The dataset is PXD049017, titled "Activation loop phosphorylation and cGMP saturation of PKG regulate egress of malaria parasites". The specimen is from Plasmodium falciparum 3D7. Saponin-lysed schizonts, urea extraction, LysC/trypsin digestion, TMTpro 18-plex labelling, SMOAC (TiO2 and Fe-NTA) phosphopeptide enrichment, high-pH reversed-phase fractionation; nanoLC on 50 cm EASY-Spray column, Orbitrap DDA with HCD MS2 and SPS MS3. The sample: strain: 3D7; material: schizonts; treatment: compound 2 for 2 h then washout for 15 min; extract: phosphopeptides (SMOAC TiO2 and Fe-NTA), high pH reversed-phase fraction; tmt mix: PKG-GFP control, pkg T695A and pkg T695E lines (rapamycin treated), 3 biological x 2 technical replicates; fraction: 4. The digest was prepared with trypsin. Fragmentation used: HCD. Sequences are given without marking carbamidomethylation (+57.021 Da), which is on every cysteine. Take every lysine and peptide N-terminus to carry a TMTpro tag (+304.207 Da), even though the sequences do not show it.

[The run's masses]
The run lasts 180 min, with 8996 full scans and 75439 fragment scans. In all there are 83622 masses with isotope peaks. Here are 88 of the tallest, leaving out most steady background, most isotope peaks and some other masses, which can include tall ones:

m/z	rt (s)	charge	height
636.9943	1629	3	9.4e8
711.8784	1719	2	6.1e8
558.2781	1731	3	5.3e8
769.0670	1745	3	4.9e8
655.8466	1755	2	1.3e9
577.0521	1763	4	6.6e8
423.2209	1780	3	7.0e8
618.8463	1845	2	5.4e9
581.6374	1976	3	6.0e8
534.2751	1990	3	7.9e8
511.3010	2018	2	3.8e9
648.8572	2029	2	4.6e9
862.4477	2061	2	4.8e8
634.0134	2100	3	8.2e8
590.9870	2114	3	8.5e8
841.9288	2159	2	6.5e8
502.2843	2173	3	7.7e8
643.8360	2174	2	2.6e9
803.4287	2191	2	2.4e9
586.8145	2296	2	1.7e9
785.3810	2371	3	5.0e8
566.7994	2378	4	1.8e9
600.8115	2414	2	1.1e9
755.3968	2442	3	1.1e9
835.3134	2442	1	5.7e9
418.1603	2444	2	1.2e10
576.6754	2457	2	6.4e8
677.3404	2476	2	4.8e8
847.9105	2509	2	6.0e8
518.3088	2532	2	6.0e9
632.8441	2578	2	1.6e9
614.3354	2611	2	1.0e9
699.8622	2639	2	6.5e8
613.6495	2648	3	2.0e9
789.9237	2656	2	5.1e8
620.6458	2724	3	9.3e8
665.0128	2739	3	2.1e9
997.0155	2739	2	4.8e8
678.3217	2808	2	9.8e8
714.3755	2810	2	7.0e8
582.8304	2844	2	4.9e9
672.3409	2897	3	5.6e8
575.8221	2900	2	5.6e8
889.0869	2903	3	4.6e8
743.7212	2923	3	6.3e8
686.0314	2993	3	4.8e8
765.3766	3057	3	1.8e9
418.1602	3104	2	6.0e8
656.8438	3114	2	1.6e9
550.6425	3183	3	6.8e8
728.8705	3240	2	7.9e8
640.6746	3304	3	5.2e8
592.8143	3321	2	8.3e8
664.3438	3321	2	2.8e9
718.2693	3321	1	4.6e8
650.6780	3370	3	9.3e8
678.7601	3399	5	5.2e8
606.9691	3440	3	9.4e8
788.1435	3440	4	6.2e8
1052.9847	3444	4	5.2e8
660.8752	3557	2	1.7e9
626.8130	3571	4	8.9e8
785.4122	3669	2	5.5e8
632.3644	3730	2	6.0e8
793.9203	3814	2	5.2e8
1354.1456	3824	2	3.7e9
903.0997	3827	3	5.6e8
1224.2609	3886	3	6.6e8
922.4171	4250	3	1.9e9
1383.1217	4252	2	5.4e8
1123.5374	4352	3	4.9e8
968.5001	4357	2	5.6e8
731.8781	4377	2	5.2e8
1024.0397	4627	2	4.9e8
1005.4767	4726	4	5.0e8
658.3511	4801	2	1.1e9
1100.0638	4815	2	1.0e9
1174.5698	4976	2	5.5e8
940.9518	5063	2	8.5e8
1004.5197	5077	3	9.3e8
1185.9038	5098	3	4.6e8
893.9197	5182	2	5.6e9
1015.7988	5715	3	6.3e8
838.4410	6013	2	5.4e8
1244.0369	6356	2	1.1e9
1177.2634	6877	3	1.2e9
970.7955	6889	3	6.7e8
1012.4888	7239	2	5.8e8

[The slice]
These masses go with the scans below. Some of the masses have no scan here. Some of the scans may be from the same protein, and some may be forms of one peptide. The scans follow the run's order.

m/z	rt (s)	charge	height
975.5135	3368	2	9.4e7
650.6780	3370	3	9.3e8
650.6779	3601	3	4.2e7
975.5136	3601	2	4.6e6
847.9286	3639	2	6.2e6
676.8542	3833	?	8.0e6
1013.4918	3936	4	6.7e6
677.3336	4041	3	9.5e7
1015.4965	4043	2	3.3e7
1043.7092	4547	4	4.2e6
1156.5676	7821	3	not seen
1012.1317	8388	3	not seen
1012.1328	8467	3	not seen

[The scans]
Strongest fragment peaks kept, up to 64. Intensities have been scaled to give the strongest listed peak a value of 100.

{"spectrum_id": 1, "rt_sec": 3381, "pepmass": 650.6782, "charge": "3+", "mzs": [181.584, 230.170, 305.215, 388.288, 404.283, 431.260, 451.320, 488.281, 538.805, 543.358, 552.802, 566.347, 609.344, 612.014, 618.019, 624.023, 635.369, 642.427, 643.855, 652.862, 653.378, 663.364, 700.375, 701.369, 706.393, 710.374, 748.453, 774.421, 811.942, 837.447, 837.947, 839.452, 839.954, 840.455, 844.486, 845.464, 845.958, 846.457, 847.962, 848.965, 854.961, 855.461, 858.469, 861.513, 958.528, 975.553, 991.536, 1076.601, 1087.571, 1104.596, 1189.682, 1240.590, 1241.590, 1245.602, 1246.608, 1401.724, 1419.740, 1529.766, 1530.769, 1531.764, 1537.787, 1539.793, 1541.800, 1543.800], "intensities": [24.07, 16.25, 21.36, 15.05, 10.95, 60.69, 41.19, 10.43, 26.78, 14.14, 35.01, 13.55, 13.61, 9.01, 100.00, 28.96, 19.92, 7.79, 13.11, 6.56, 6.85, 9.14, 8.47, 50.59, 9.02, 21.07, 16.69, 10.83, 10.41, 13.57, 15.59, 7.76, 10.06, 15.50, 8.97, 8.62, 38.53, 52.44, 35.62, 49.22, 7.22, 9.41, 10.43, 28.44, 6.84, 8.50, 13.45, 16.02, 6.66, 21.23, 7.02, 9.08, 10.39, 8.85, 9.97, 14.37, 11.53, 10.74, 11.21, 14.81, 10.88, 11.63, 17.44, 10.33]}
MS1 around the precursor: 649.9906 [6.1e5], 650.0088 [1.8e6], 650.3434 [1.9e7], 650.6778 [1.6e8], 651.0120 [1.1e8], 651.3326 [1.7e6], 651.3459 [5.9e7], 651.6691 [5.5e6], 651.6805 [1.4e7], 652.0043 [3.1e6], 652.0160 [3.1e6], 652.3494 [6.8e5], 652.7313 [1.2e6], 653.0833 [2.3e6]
Ion assignments:
  451.320 y1
  566.347 y2
  404.283 b1
  861.513 b5
  431.260 b5^2
  975.553 b6
  488.281 b6^2
  1104.596 b7
  552.802 b7^2
  609.344 b8^2
  635.369 y3-H3PO4
  748.453 y4-H3PO4
  991.536 y6-H3PO4
  543.358 b2-NH3
  642.427 b3-NH3
  844.486 b5-NH3
  958.528 b6-NH3
  1087.571 b7-NH3
  643.855 b9-H3PO4^2
  1401.724 b10-H3PO4
  701.369 b10-H3PO4^2
  1076.601 a7
  618.019 prec-H3PO4^3
  305.215 intact tag
Peptide matches:
1) VRVSDNELS[+79.9663]DK, firm, 99%
Protein: Eukaryotic translation initiation factor 3 subunit B (PF3D7_0517700, Q8I3T1)

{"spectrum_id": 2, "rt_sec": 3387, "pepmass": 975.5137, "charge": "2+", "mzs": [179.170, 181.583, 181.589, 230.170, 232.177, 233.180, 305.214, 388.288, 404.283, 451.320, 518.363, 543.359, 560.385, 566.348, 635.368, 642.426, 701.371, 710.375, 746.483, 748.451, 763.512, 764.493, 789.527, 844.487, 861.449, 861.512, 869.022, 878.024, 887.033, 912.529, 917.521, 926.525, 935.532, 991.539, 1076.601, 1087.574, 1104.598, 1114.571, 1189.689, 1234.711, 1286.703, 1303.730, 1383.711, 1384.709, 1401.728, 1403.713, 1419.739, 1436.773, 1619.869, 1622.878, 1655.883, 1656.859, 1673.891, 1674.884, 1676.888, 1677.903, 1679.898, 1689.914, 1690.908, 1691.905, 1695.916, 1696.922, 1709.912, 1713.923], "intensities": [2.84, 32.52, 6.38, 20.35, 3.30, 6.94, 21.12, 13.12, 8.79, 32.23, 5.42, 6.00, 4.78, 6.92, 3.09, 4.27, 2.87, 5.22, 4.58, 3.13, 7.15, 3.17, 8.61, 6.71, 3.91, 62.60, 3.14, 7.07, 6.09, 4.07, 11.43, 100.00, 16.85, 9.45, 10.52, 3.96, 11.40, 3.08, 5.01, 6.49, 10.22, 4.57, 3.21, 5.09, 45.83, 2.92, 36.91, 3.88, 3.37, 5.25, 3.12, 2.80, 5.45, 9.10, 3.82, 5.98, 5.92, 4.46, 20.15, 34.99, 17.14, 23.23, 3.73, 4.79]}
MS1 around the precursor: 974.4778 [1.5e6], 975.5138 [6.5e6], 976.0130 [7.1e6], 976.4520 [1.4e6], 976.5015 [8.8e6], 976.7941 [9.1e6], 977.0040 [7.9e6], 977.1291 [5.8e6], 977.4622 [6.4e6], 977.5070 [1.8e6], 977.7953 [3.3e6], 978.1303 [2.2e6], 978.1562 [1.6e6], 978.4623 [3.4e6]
Same neutral mass as scan 1, at another charge and at about the same time. Recurring here: scan 1's b1, b5, b7, y1 and y2.
Ion assignments:
  451.320 y1
  566.348 y2
  404.283 b1
  560.385 b2
  746.483 b4
  861.512 b5
  1104.598 b7
  635.368 y3-H3PO4
  748.451 y4-H3PO4
  991.539 y6-H3PO4
  543.359 b2-NH3
  642.426 b3-NH3
  844.487 b5-NH3
  1087.574 b7-NH3
  1286.703 b9-H3PO4
  1401.728 b10-H3PO4
  701.371 b10-H3PO4^2
  1076.601 a7
  926.525 prec-H3PO4^2
  305.214 intact tag
Peptide matches:
1) VRVSDNELS[+79.9663]DK, firm, 99%
Protein: Eukaryotic translation initiation factor 3 subunit B (PF3D7_0517700, Q8I3T1)

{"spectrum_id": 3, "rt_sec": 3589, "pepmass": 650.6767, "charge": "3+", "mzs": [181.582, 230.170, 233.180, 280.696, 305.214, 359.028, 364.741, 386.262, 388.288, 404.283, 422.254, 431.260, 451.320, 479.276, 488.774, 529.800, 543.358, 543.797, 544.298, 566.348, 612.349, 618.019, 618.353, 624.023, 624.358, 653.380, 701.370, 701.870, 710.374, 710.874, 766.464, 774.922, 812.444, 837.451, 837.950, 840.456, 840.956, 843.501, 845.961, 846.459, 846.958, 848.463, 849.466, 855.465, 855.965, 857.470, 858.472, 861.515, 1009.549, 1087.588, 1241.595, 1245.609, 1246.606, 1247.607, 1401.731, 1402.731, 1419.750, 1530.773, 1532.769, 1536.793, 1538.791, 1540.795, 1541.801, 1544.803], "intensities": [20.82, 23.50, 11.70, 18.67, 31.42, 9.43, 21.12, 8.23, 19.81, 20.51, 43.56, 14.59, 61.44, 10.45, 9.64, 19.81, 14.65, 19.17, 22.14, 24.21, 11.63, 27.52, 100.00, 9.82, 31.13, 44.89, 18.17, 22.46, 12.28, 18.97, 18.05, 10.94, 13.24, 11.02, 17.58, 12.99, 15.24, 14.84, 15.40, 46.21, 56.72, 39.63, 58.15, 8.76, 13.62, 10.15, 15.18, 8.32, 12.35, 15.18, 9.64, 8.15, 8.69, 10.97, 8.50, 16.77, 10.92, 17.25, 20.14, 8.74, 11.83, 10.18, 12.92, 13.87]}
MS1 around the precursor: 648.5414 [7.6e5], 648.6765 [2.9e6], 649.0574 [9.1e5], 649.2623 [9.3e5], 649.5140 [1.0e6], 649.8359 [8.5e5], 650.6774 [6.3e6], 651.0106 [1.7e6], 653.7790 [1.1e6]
Same precursor as scan 1, but 3 min later. A modification may sit on another residue here, which would move the fragments between the two sites. The peaks in common include scan 1's b1, y1 and y2.
Ion assignments:
  451.320 y1
  566.348 y2
  653.380 y3
  766.464 y4
  1009.549 y6
  404.283 b1
  280.696 b2^2
  543.358 b2-NH3
  364.741 b4-H3PO4^2
  843.501 b5-H3PO4
  422.254 b5-H3PO4^2
  479.276 b6-H3PO4^2
  543.797 b7-H3PO4^2
  1401.731 b10-H3PO4
  701.370 b10-H3PO4^2
  618.019 prec-H3PO4^3
  305.214 intact tag
  544.298 b7-H3PO4^2 iso1
  701.870 b10-H3PO4^2 iso1
Peptide matches:
1) VRVS[+79.9663]DNELSDK, firm, 99%
Protein: Eukaryotic translation initiation factor 3 subunit B (PF3D7_0517700, Q8I3T1)

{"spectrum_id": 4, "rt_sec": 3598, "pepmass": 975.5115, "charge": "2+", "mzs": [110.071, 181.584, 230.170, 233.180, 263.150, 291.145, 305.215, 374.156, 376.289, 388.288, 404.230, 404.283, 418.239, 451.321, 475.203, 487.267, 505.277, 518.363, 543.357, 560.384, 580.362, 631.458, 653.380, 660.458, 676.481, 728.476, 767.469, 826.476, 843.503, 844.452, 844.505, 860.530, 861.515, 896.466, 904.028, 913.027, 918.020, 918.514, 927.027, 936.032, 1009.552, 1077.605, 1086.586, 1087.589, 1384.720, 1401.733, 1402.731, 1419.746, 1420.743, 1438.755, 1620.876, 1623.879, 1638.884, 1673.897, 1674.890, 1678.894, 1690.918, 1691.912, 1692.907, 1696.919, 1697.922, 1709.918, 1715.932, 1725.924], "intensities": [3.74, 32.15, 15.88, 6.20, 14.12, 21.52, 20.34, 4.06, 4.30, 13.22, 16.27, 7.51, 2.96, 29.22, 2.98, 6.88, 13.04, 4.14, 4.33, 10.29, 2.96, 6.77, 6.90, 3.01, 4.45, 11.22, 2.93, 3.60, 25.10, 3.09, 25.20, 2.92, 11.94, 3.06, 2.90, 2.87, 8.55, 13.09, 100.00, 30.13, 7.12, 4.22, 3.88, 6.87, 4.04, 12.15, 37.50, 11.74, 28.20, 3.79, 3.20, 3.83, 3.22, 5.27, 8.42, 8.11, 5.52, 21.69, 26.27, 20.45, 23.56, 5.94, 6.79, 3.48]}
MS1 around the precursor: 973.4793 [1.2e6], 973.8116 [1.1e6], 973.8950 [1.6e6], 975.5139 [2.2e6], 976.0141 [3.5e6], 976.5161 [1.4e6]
The same neutral mass as scan 3, at another charge and at about the same time. Recurring here: that scan's b1, y1, y3 and y6.
Ion assignments:
  451.321 y1
  653.380 y3
  1009.552 y6
  505.277 y6^2
  404.283 b1
  560.384 b2
  543.357 b2-NH3
  728.476 b4-H3PO4
  843.503 b5-H3PO4
  1086.586 b7-H3PO4
  1401.733 b10-H3PO4
  376.289 a1
  631.458 a3
  305.215 intact tag
  844.505 b5-H3PO4 iso1
Peptide matches:
1) VRVS[+79.9663]DNELSDK, firm, 98%
Protein: Eukaryotic translation initiation factor 3 subunit B (PF3D7_0517700, Q8I3T1)

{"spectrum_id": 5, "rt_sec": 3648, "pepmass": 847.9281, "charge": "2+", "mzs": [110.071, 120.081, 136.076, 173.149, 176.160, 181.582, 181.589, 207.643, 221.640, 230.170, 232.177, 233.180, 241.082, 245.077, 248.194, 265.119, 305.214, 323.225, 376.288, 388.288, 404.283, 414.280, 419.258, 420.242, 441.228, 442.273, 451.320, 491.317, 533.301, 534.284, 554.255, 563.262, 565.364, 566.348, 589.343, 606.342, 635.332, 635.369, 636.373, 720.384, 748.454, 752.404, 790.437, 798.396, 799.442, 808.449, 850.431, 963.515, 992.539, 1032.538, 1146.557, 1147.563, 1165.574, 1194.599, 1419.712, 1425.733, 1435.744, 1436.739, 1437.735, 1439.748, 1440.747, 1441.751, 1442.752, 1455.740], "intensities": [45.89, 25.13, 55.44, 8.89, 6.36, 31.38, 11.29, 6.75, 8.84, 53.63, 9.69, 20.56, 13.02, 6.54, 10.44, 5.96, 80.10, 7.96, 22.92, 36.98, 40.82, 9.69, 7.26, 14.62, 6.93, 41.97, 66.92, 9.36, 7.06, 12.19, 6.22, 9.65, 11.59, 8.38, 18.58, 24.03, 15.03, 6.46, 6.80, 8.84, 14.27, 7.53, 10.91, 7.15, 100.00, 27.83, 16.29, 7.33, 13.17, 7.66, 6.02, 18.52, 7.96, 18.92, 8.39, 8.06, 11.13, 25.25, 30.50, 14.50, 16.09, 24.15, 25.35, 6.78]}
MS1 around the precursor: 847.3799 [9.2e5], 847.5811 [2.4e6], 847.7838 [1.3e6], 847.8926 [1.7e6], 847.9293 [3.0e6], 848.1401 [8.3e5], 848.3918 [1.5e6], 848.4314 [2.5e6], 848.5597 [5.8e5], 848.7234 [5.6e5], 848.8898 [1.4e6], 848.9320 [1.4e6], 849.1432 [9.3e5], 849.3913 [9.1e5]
Compared with scan 3, this peptide measures about 255.17 Da lighter. Recurring here: that scan's b1, y1 and y2.
Ion assignments:
  451.320 y1
  566.348 y2
  404.283 b1
  491.317 b2
  606.342 b3
  720.384 b4
  635.369 y3-H3PO4
  748.454 y4-H3PO4
  1146.557 b8-H3PO4
  376.288 a1
  305.214 intact tag
Peptide matches:
1) VSDNELS[+79.9663]DK, firm, 99%
Protein: Eukaryotic translation initiation factor 3 subunit B (PF3D7_0517700, Q8I3T1)

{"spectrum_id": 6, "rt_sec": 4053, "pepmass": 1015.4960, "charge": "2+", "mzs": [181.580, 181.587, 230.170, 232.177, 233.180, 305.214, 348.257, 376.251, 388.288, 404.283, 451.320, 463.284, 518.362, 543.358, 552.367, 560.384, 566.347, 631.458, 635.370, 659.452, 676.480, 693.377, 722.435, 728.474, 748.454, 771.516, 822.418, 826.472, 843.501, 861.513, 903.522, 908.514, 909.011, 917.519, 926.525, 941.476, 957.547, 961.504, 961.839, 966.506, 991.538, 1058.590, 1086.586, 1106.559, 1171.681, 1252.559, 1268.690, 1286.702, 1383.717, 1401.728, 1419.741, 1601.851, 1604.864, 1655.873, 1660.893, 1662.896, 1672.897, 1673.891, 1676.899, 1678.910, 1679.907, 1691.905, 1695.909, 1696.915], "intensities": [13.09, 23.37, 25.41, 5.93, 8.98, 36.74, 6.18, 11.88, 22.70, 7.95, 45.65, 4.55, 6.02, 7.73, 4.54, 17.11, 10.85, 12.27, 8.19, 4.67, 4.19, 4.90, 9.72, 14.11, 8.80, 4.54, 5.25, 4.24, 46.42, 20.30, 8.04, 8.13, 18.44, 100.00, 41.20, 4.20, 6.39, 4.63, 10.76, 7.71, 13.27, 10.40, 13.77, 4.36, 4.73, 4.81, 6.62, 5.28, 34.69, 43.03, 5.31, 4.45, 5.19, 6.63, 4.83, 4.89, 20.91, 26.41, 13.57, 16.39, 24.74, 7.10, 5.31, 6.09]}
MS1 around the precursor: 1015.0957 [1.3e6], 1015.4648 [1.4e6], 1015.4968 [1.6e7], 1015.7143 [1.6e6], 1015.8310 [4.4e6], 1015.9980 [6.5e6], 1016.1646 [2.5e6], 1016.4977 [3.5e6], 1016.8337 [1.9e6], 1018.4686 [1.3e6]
Against scan 2, this peptide measures about 79.96 Da heavier. Shared peaks include that scan's b1, b2, y1 and y2. Moved by the same mass: scan 2's b5 to 941.476.
Ion assignments:
  451.320 y1
  566.347 y2
  404.283 b1
  560.384 b2
  659.452 b3
  941.476 b5
  635.370 y3-H3PO4
  748.454 y4-H3PO4
  991.538 y6-H3PO4
  1106.559 y7-H3PO4
  543.358 b2-NH3
  728.474 b4-H3PO4
  843.501 b5-H3PO4
  957.547 b6-H3PO4
  1086.586 b7-H3PO4
  631.458 a3
  966.506 prec-H3PO4^2
  305.214 intact tag
Peptide matches:
1) VRVS[+79.9663]DNELS[+79.9663]DK, firm, 99%
Protein: Eukaryotic translation initiation factor 3 subunit B (PF3D7_0517700, Q8I3T1)

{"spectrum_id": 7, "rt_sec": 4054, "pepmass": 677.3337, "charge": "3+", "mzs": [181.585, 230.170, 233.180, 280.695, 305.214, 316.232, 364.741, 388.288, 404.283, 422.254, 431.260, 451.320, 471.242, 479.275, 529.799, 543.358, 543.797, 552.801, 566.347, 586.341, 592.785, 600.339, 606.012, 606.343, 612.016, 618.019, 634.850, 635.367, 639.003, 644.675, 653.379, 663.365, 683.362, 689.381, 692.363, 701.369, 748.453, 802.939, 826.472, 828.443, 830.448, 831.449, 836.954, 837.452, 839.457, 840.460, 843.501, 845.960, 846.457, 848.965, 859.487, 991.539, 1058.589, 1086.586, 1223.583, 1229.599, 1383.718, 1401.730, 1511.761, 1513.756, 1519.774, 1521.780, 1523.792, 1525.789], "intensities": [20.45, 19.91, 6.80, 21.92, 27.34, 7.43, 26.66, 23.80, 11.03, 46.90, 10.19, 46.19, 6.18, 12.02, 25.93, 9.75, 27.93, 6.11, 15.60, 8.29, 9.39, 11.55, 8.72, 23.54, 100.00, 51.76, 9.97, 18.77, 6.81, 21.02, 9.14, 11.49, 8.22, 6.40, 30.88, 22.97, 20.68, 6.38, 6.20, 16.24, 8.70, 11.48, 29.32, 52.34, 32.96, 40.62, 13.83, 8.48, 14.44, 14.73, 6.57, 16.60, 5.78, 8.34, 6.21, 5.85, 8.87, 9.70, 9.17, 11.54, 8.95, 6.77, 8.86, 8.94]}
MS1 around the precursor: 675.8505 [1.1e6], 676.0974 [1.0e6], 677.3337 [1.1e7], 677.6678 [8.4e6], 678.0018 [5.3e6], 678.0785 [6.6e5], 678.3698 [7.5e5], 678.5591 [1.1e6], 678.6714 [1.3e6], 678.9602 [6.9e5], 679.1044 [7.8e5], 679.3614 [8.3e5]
Same neutral mass as scan 6, in a different charge state and at about the same time. The peaks in common include scan 6's b1, y1 and y2.
Ion assignments:
  451.320 y1
  566.347 y2
  404.283 b1
  280.695 b2^2
  471.242 b5^2
  592.785 b7^2
  635.367 y3-H3PO4
  748.453 y4-H3PO4
  991.539 y6-H3PO4
  543.358 b2-NH3
  364.741 b4-H3PO4^2
  843.501 b5-H3PO4
  422.254 b5-H3PO4^2
  479.275 b6-H3PO4^2
  1086.586 b7-H3PO4
  543.797 b7-H3PO4^2
  600.339 b8-H3PO4^2
  644.675 prec-H3PO4^3
  305.214 intact tag
Peptide matches:
1) VRVS[+79.9663]DNELS[+79.9663]DK, firm, 99%
Protein: Eukaryotic translation initiation factor 3 subunit B (PF3D7_0517700, Q8I3T1)

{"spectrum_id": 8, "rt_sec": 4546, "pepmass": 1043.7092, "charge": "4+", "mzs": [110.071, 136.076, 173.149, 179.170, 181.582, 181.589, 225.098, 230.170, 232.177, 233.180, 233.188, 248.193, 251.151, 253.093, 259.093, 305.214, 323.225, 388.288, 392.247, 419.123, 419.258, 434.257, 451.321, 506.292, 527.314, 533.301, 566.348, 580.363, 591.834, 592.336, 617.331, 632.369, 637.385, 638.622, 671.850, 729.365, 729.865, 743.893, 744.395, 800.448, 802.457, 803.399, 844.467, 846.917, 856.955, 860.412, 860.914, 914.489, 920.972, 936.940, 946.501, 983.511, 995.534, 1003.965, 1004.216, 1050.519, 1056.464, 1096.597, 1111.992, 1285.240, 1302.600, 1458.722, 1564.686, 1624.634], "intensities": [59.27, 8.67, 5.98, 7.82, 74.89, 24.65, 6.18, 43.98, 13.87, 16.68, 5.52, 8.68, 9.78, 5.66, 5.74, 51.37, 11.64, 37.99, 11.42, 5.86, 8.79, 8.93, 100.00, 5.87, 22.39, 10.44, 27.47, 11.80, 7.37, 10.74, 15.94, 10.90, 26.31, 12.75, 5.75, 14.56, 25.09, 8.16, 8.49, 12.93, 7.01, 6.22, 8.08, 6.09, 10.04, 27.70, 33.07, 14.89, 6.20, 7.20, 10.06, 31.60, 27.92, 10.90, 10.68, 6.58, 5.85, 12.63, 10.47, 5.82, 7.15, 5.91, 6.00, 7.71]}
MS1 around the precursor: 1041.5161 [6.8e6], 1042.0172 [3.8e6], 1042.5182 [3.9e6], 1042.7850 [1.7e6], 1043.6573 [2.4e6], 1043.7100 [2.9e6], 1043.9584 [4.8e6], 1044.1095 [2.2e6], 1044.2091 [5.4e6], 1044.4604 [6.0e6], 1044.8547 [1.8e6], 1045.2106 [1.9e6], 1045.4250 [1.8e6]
Ion assignments:
  451.321 y1
  566.348 y2
  637.385 y3
  800.448 y4
  914.489 y5
  392.247 b1
  506.292 b2
  527.314 b4^2
  591.834 b5^2
  671.850 b6^2
  729.365 b7^2
  860.412 b9^2
  983.511 y6-H3PO4
  1096.597 y7-H3PO4
  617.331 y8-H3PO4^2
  419.123 int(CEE)
  110.071 imm(H)
  136.076 imm(Y)
  305.214 intact tag
  592.336 b5^2 iso1
  729.865 b7^2 iso1
  860.914 b9^2 iso1
Peptide matches:
1) SNKDECDFDM[+15.9949]CEEVNNNDHLS[+79.9663]NYADK, firm, 99%
Protein: Reticulocyte-binding protein homolog 2b (RH2b, C0H5F4)

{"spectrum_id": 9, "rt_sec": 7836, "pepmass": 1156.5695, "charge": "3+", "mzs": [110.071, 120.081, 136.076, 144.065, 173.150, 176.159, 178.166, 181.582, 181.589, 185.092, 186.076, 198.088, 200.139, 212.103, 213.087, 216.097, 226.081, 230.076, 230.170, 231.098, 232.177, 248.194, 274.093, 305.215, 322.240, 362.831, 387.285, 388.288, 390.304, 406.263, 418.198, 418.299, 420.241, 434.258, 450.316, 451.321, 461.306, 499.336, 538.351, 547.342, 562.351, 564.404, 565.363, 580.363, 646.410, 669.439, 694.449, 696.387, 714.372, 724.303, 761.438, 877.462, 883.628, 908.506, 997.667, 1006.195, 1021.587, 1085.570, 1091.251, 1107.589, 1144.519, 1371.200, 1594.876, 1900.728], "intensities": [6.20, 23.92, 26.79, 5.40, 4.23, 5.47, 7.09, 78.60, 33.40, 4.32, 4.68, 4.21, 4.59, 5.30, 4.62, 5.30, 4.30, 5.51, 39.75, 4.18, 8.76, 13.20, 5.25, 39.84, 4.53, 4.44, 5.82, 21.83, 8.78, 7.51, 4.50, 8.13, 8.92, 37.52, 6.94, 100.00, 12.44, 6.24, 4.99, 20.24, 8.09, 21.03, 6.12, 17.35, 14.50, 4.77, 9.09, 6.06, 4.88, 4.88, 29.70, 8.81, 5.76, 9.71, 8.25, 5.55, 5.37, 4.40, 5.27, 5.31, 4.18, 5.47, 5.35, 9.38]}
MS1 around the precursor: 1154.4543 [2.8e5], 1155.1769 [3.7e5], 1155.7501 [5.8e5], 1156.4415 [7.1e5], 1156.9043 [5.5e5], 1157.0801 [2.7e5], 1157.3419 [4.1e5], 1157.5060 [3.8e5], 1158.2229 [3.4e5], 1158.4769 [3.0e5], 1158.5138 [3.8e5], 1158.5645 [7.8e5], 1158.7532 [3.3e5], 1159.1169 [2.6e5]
Ion assignments:
  451.321 y1
  883.628 y2
  997.667 y3
  499.336 y3^2
  669.439 y6^2
  434.258 b1
  547.342 b2
  646.410 b3
  761.438 b4
  908.506 b5
  1021.587 b6
  406.263 a1
  120.081 imm(F)
  305.215 intact tag
Peptide matches:
1) ELVDFLS[+79.9663]EDS[+79.9663]DNGDENLLNKK via the M+1 peak, good, 90%
2) ELVDFLS[+79.9663]EDS[+79.9663]DN[+0.9840]GDENLLNKK, speculative, 10%
The extra dalton could be deamidation or an isotope peak.
Protein: Eukaryotic translation initiation factor 3 subunit B (PF3D7_0517700, Q8I3T1)

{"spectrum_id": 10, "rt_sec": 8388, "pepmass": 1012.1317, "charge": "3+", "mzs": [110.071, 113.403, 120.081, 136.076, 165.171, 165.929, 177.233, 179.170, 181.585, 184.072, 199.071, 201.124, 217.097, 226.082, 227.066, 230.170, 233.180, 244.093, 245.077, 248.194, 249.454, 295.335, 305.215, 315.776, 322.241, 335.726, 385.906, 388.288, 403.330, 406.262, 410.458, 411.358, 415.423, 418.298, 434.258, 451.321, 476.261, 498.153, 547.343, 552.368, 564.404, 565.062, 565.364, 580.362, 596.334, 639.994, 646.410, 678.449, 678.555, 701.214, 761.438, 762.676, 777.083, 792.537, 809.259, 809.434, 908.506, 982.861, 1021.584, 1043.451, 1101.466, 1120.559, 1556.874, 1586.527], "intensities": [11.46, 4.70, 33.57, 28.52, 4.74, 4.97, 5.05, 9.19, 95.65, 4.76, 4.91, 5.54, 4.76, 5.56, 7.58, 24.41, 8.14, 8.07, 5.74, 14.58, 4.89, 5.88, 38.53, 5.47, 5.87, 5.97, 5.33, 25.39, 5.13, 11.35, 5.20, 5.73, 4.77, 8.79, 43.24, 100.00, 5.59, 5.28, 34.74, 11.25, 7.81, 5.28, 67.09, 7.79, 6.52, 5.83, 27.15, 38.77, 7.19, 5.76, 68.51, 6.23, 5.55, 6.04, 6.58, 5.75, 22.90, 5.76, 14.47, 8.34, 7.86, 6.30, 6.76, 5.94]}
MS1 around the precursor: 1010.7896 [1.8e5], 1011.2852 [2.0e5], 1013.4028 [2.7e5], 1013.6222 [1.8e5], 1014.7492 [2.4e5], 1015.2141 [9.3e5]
Ion assignments:
  451.321 y1
  565.364 y2
  678.449 y3
  434.258 b1
  547.343 b2
  646.410 b3
  761.438 b4
  908.506 b5
  1021.584 b6
  406.262 a1
  226.082 int(EN-H2O)
  227.066 int(ED-H2O)
  244.093 int(EN)
  245.077 int(ED)
  120.081 imm(F)
  305.215 intact tag
Peptide matches:
1) ELVDFLS[+79.9663]EDS[+79.9663]DNGDENLLNK, good, 90%
Protein: Eukaryotic translation initiation factor 3 subunit B (PF3D7_0517700, Q8I3T1)

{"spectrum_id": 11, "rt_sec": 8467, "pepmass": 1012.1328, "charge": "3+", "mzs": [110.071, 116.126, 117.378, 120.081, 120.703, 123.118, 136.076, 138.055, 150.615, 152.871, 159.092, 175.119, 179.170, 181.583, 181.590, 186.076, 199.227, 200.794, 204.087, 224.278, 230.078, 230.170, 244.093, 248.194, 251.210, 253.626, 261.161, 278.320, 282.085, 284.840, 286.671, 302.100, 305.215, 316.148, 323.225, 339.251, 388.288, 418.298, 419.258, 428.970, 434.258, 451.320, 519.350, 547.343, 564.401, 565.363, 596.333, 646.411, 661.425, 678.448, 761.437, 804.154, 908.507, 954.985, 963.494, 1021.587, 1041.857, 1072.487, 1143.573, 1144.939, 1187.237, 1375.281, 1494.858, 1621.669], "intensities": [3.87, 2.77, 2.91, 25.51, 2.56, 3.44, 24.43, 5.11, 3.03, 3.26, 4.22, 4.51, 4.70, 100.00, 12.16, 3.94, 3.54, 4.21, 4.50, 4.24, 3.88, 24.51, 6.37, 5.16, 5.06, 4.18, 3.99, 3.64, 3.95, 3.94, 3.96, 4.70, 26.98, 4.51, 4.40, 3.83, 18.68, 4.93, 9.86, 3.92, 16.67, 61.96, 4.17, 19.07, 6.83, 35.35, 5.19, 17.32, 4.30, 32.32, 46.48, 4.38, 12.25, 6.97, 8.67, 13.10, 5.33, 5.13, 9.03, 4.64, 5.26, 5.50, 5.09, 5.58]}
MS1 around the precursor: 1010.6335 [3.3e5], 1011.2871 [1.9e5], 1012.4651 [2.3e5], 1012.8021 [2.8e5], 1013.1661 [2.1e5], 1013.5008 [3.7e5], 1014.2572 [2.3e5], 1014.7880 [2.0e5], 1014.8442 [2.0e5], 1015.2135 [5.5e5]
The same precursor as scan 10. The peaks in common include scan 10's b2, b3, b4, b5, b6, y1, y2 and y3.
Ion assignments:
  451.320 y1
  565.363 y2
  678.448 y3
  434.258 b1
  547.343 b2
  646.411 b3
  761.437 b4
  908.507 b5
  1021.587 b6
  661.425 y3-NH3
  519.350 a2
  230.078 int(DN)
  244.093 int(EN)
  261.161 int(FL)
  302.100 int(GDE)
  120.081 imm(F)
  305.215 intact tag
Peptide matches:
1) ELVDFLS[+79.9663]EDS[+79.9663]DNGDENLLNK, good, 90%
Protein: Eukaryotic translation initiation factor 3 subunit B (PF3D7_0517700, Q8I3T1)

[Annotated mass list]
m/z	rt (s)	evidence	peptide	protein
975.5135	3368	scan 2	VRVSDNELS[+79.9663]DK	Eukaryotic translation initiation factor 3 subunit B (Q8I3T1)
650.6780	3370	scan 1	VRVSDNELS[+79.9663]DK	Eukaryotic translation initiation factor 3 subunit B (Q8I3T1)
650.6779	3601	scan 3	VRVS[+79.9663]DNELSDK	Eukaryotic translation initiation factor 3 subunit B (Q8I3T1)
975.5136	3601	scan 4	VRVS[+79.9663]DNELSDK	Eukaryotic translation initiation factor 3 subunit B (Q8I3T1)
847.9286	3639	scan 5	VSDNELS[+79.9663]DK	Eukaryotic translation initiation factor 3 subunit B (Q8I3T1)
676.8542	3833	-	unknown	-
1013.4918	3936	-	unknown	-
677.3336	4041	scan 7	VRVS[+79.9663]DNELS[+79.9663]DK	Eukaryotic translation initiation factor 3 subunit B (Q8I3T1)
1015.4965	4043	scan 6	VRVS[+79.9663]DNELS[+79.9663]DK	Eukaryotic translation initiation factor 3 subunit B (Q8I3T1)
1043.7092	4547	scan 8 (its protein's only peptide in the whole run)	SNKDECDFDM[+15.9949]CEEVNNNDHLS[+79.9663]NYADK	RH2b (rests on one peptide)
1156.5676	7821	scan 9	ELVDFLS[+79.9663]EDS[+79.9663]DNGDENLLNKK via the M+1 peak	Eukaryotic translation initiation factor 3 subunit B (Q8I3T1)
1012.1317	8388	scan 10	ELVDFLS[+79.9663]EDS[+79.9663]DNGDENLLNK	Eukaryotic translation initiation factor 3 subunit B (Q8I3T1)
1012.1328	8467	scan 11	ELVDFLS[+79.9663]EDS[+79.9663]DNGDENLLNK	Eukaryotic translation initiation factor 3 subunit B (Q8I3T1)

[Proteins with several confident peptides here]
- Scans 1, 2, 3, 4, 5, 6, 7, 9, 10 and 11: 4 peptides of Eukaryotic translation initiation factor 3 subunit B (PF3D7_0517700, Q8I3T1). These scans cover residues 2-33 of its 716 residues.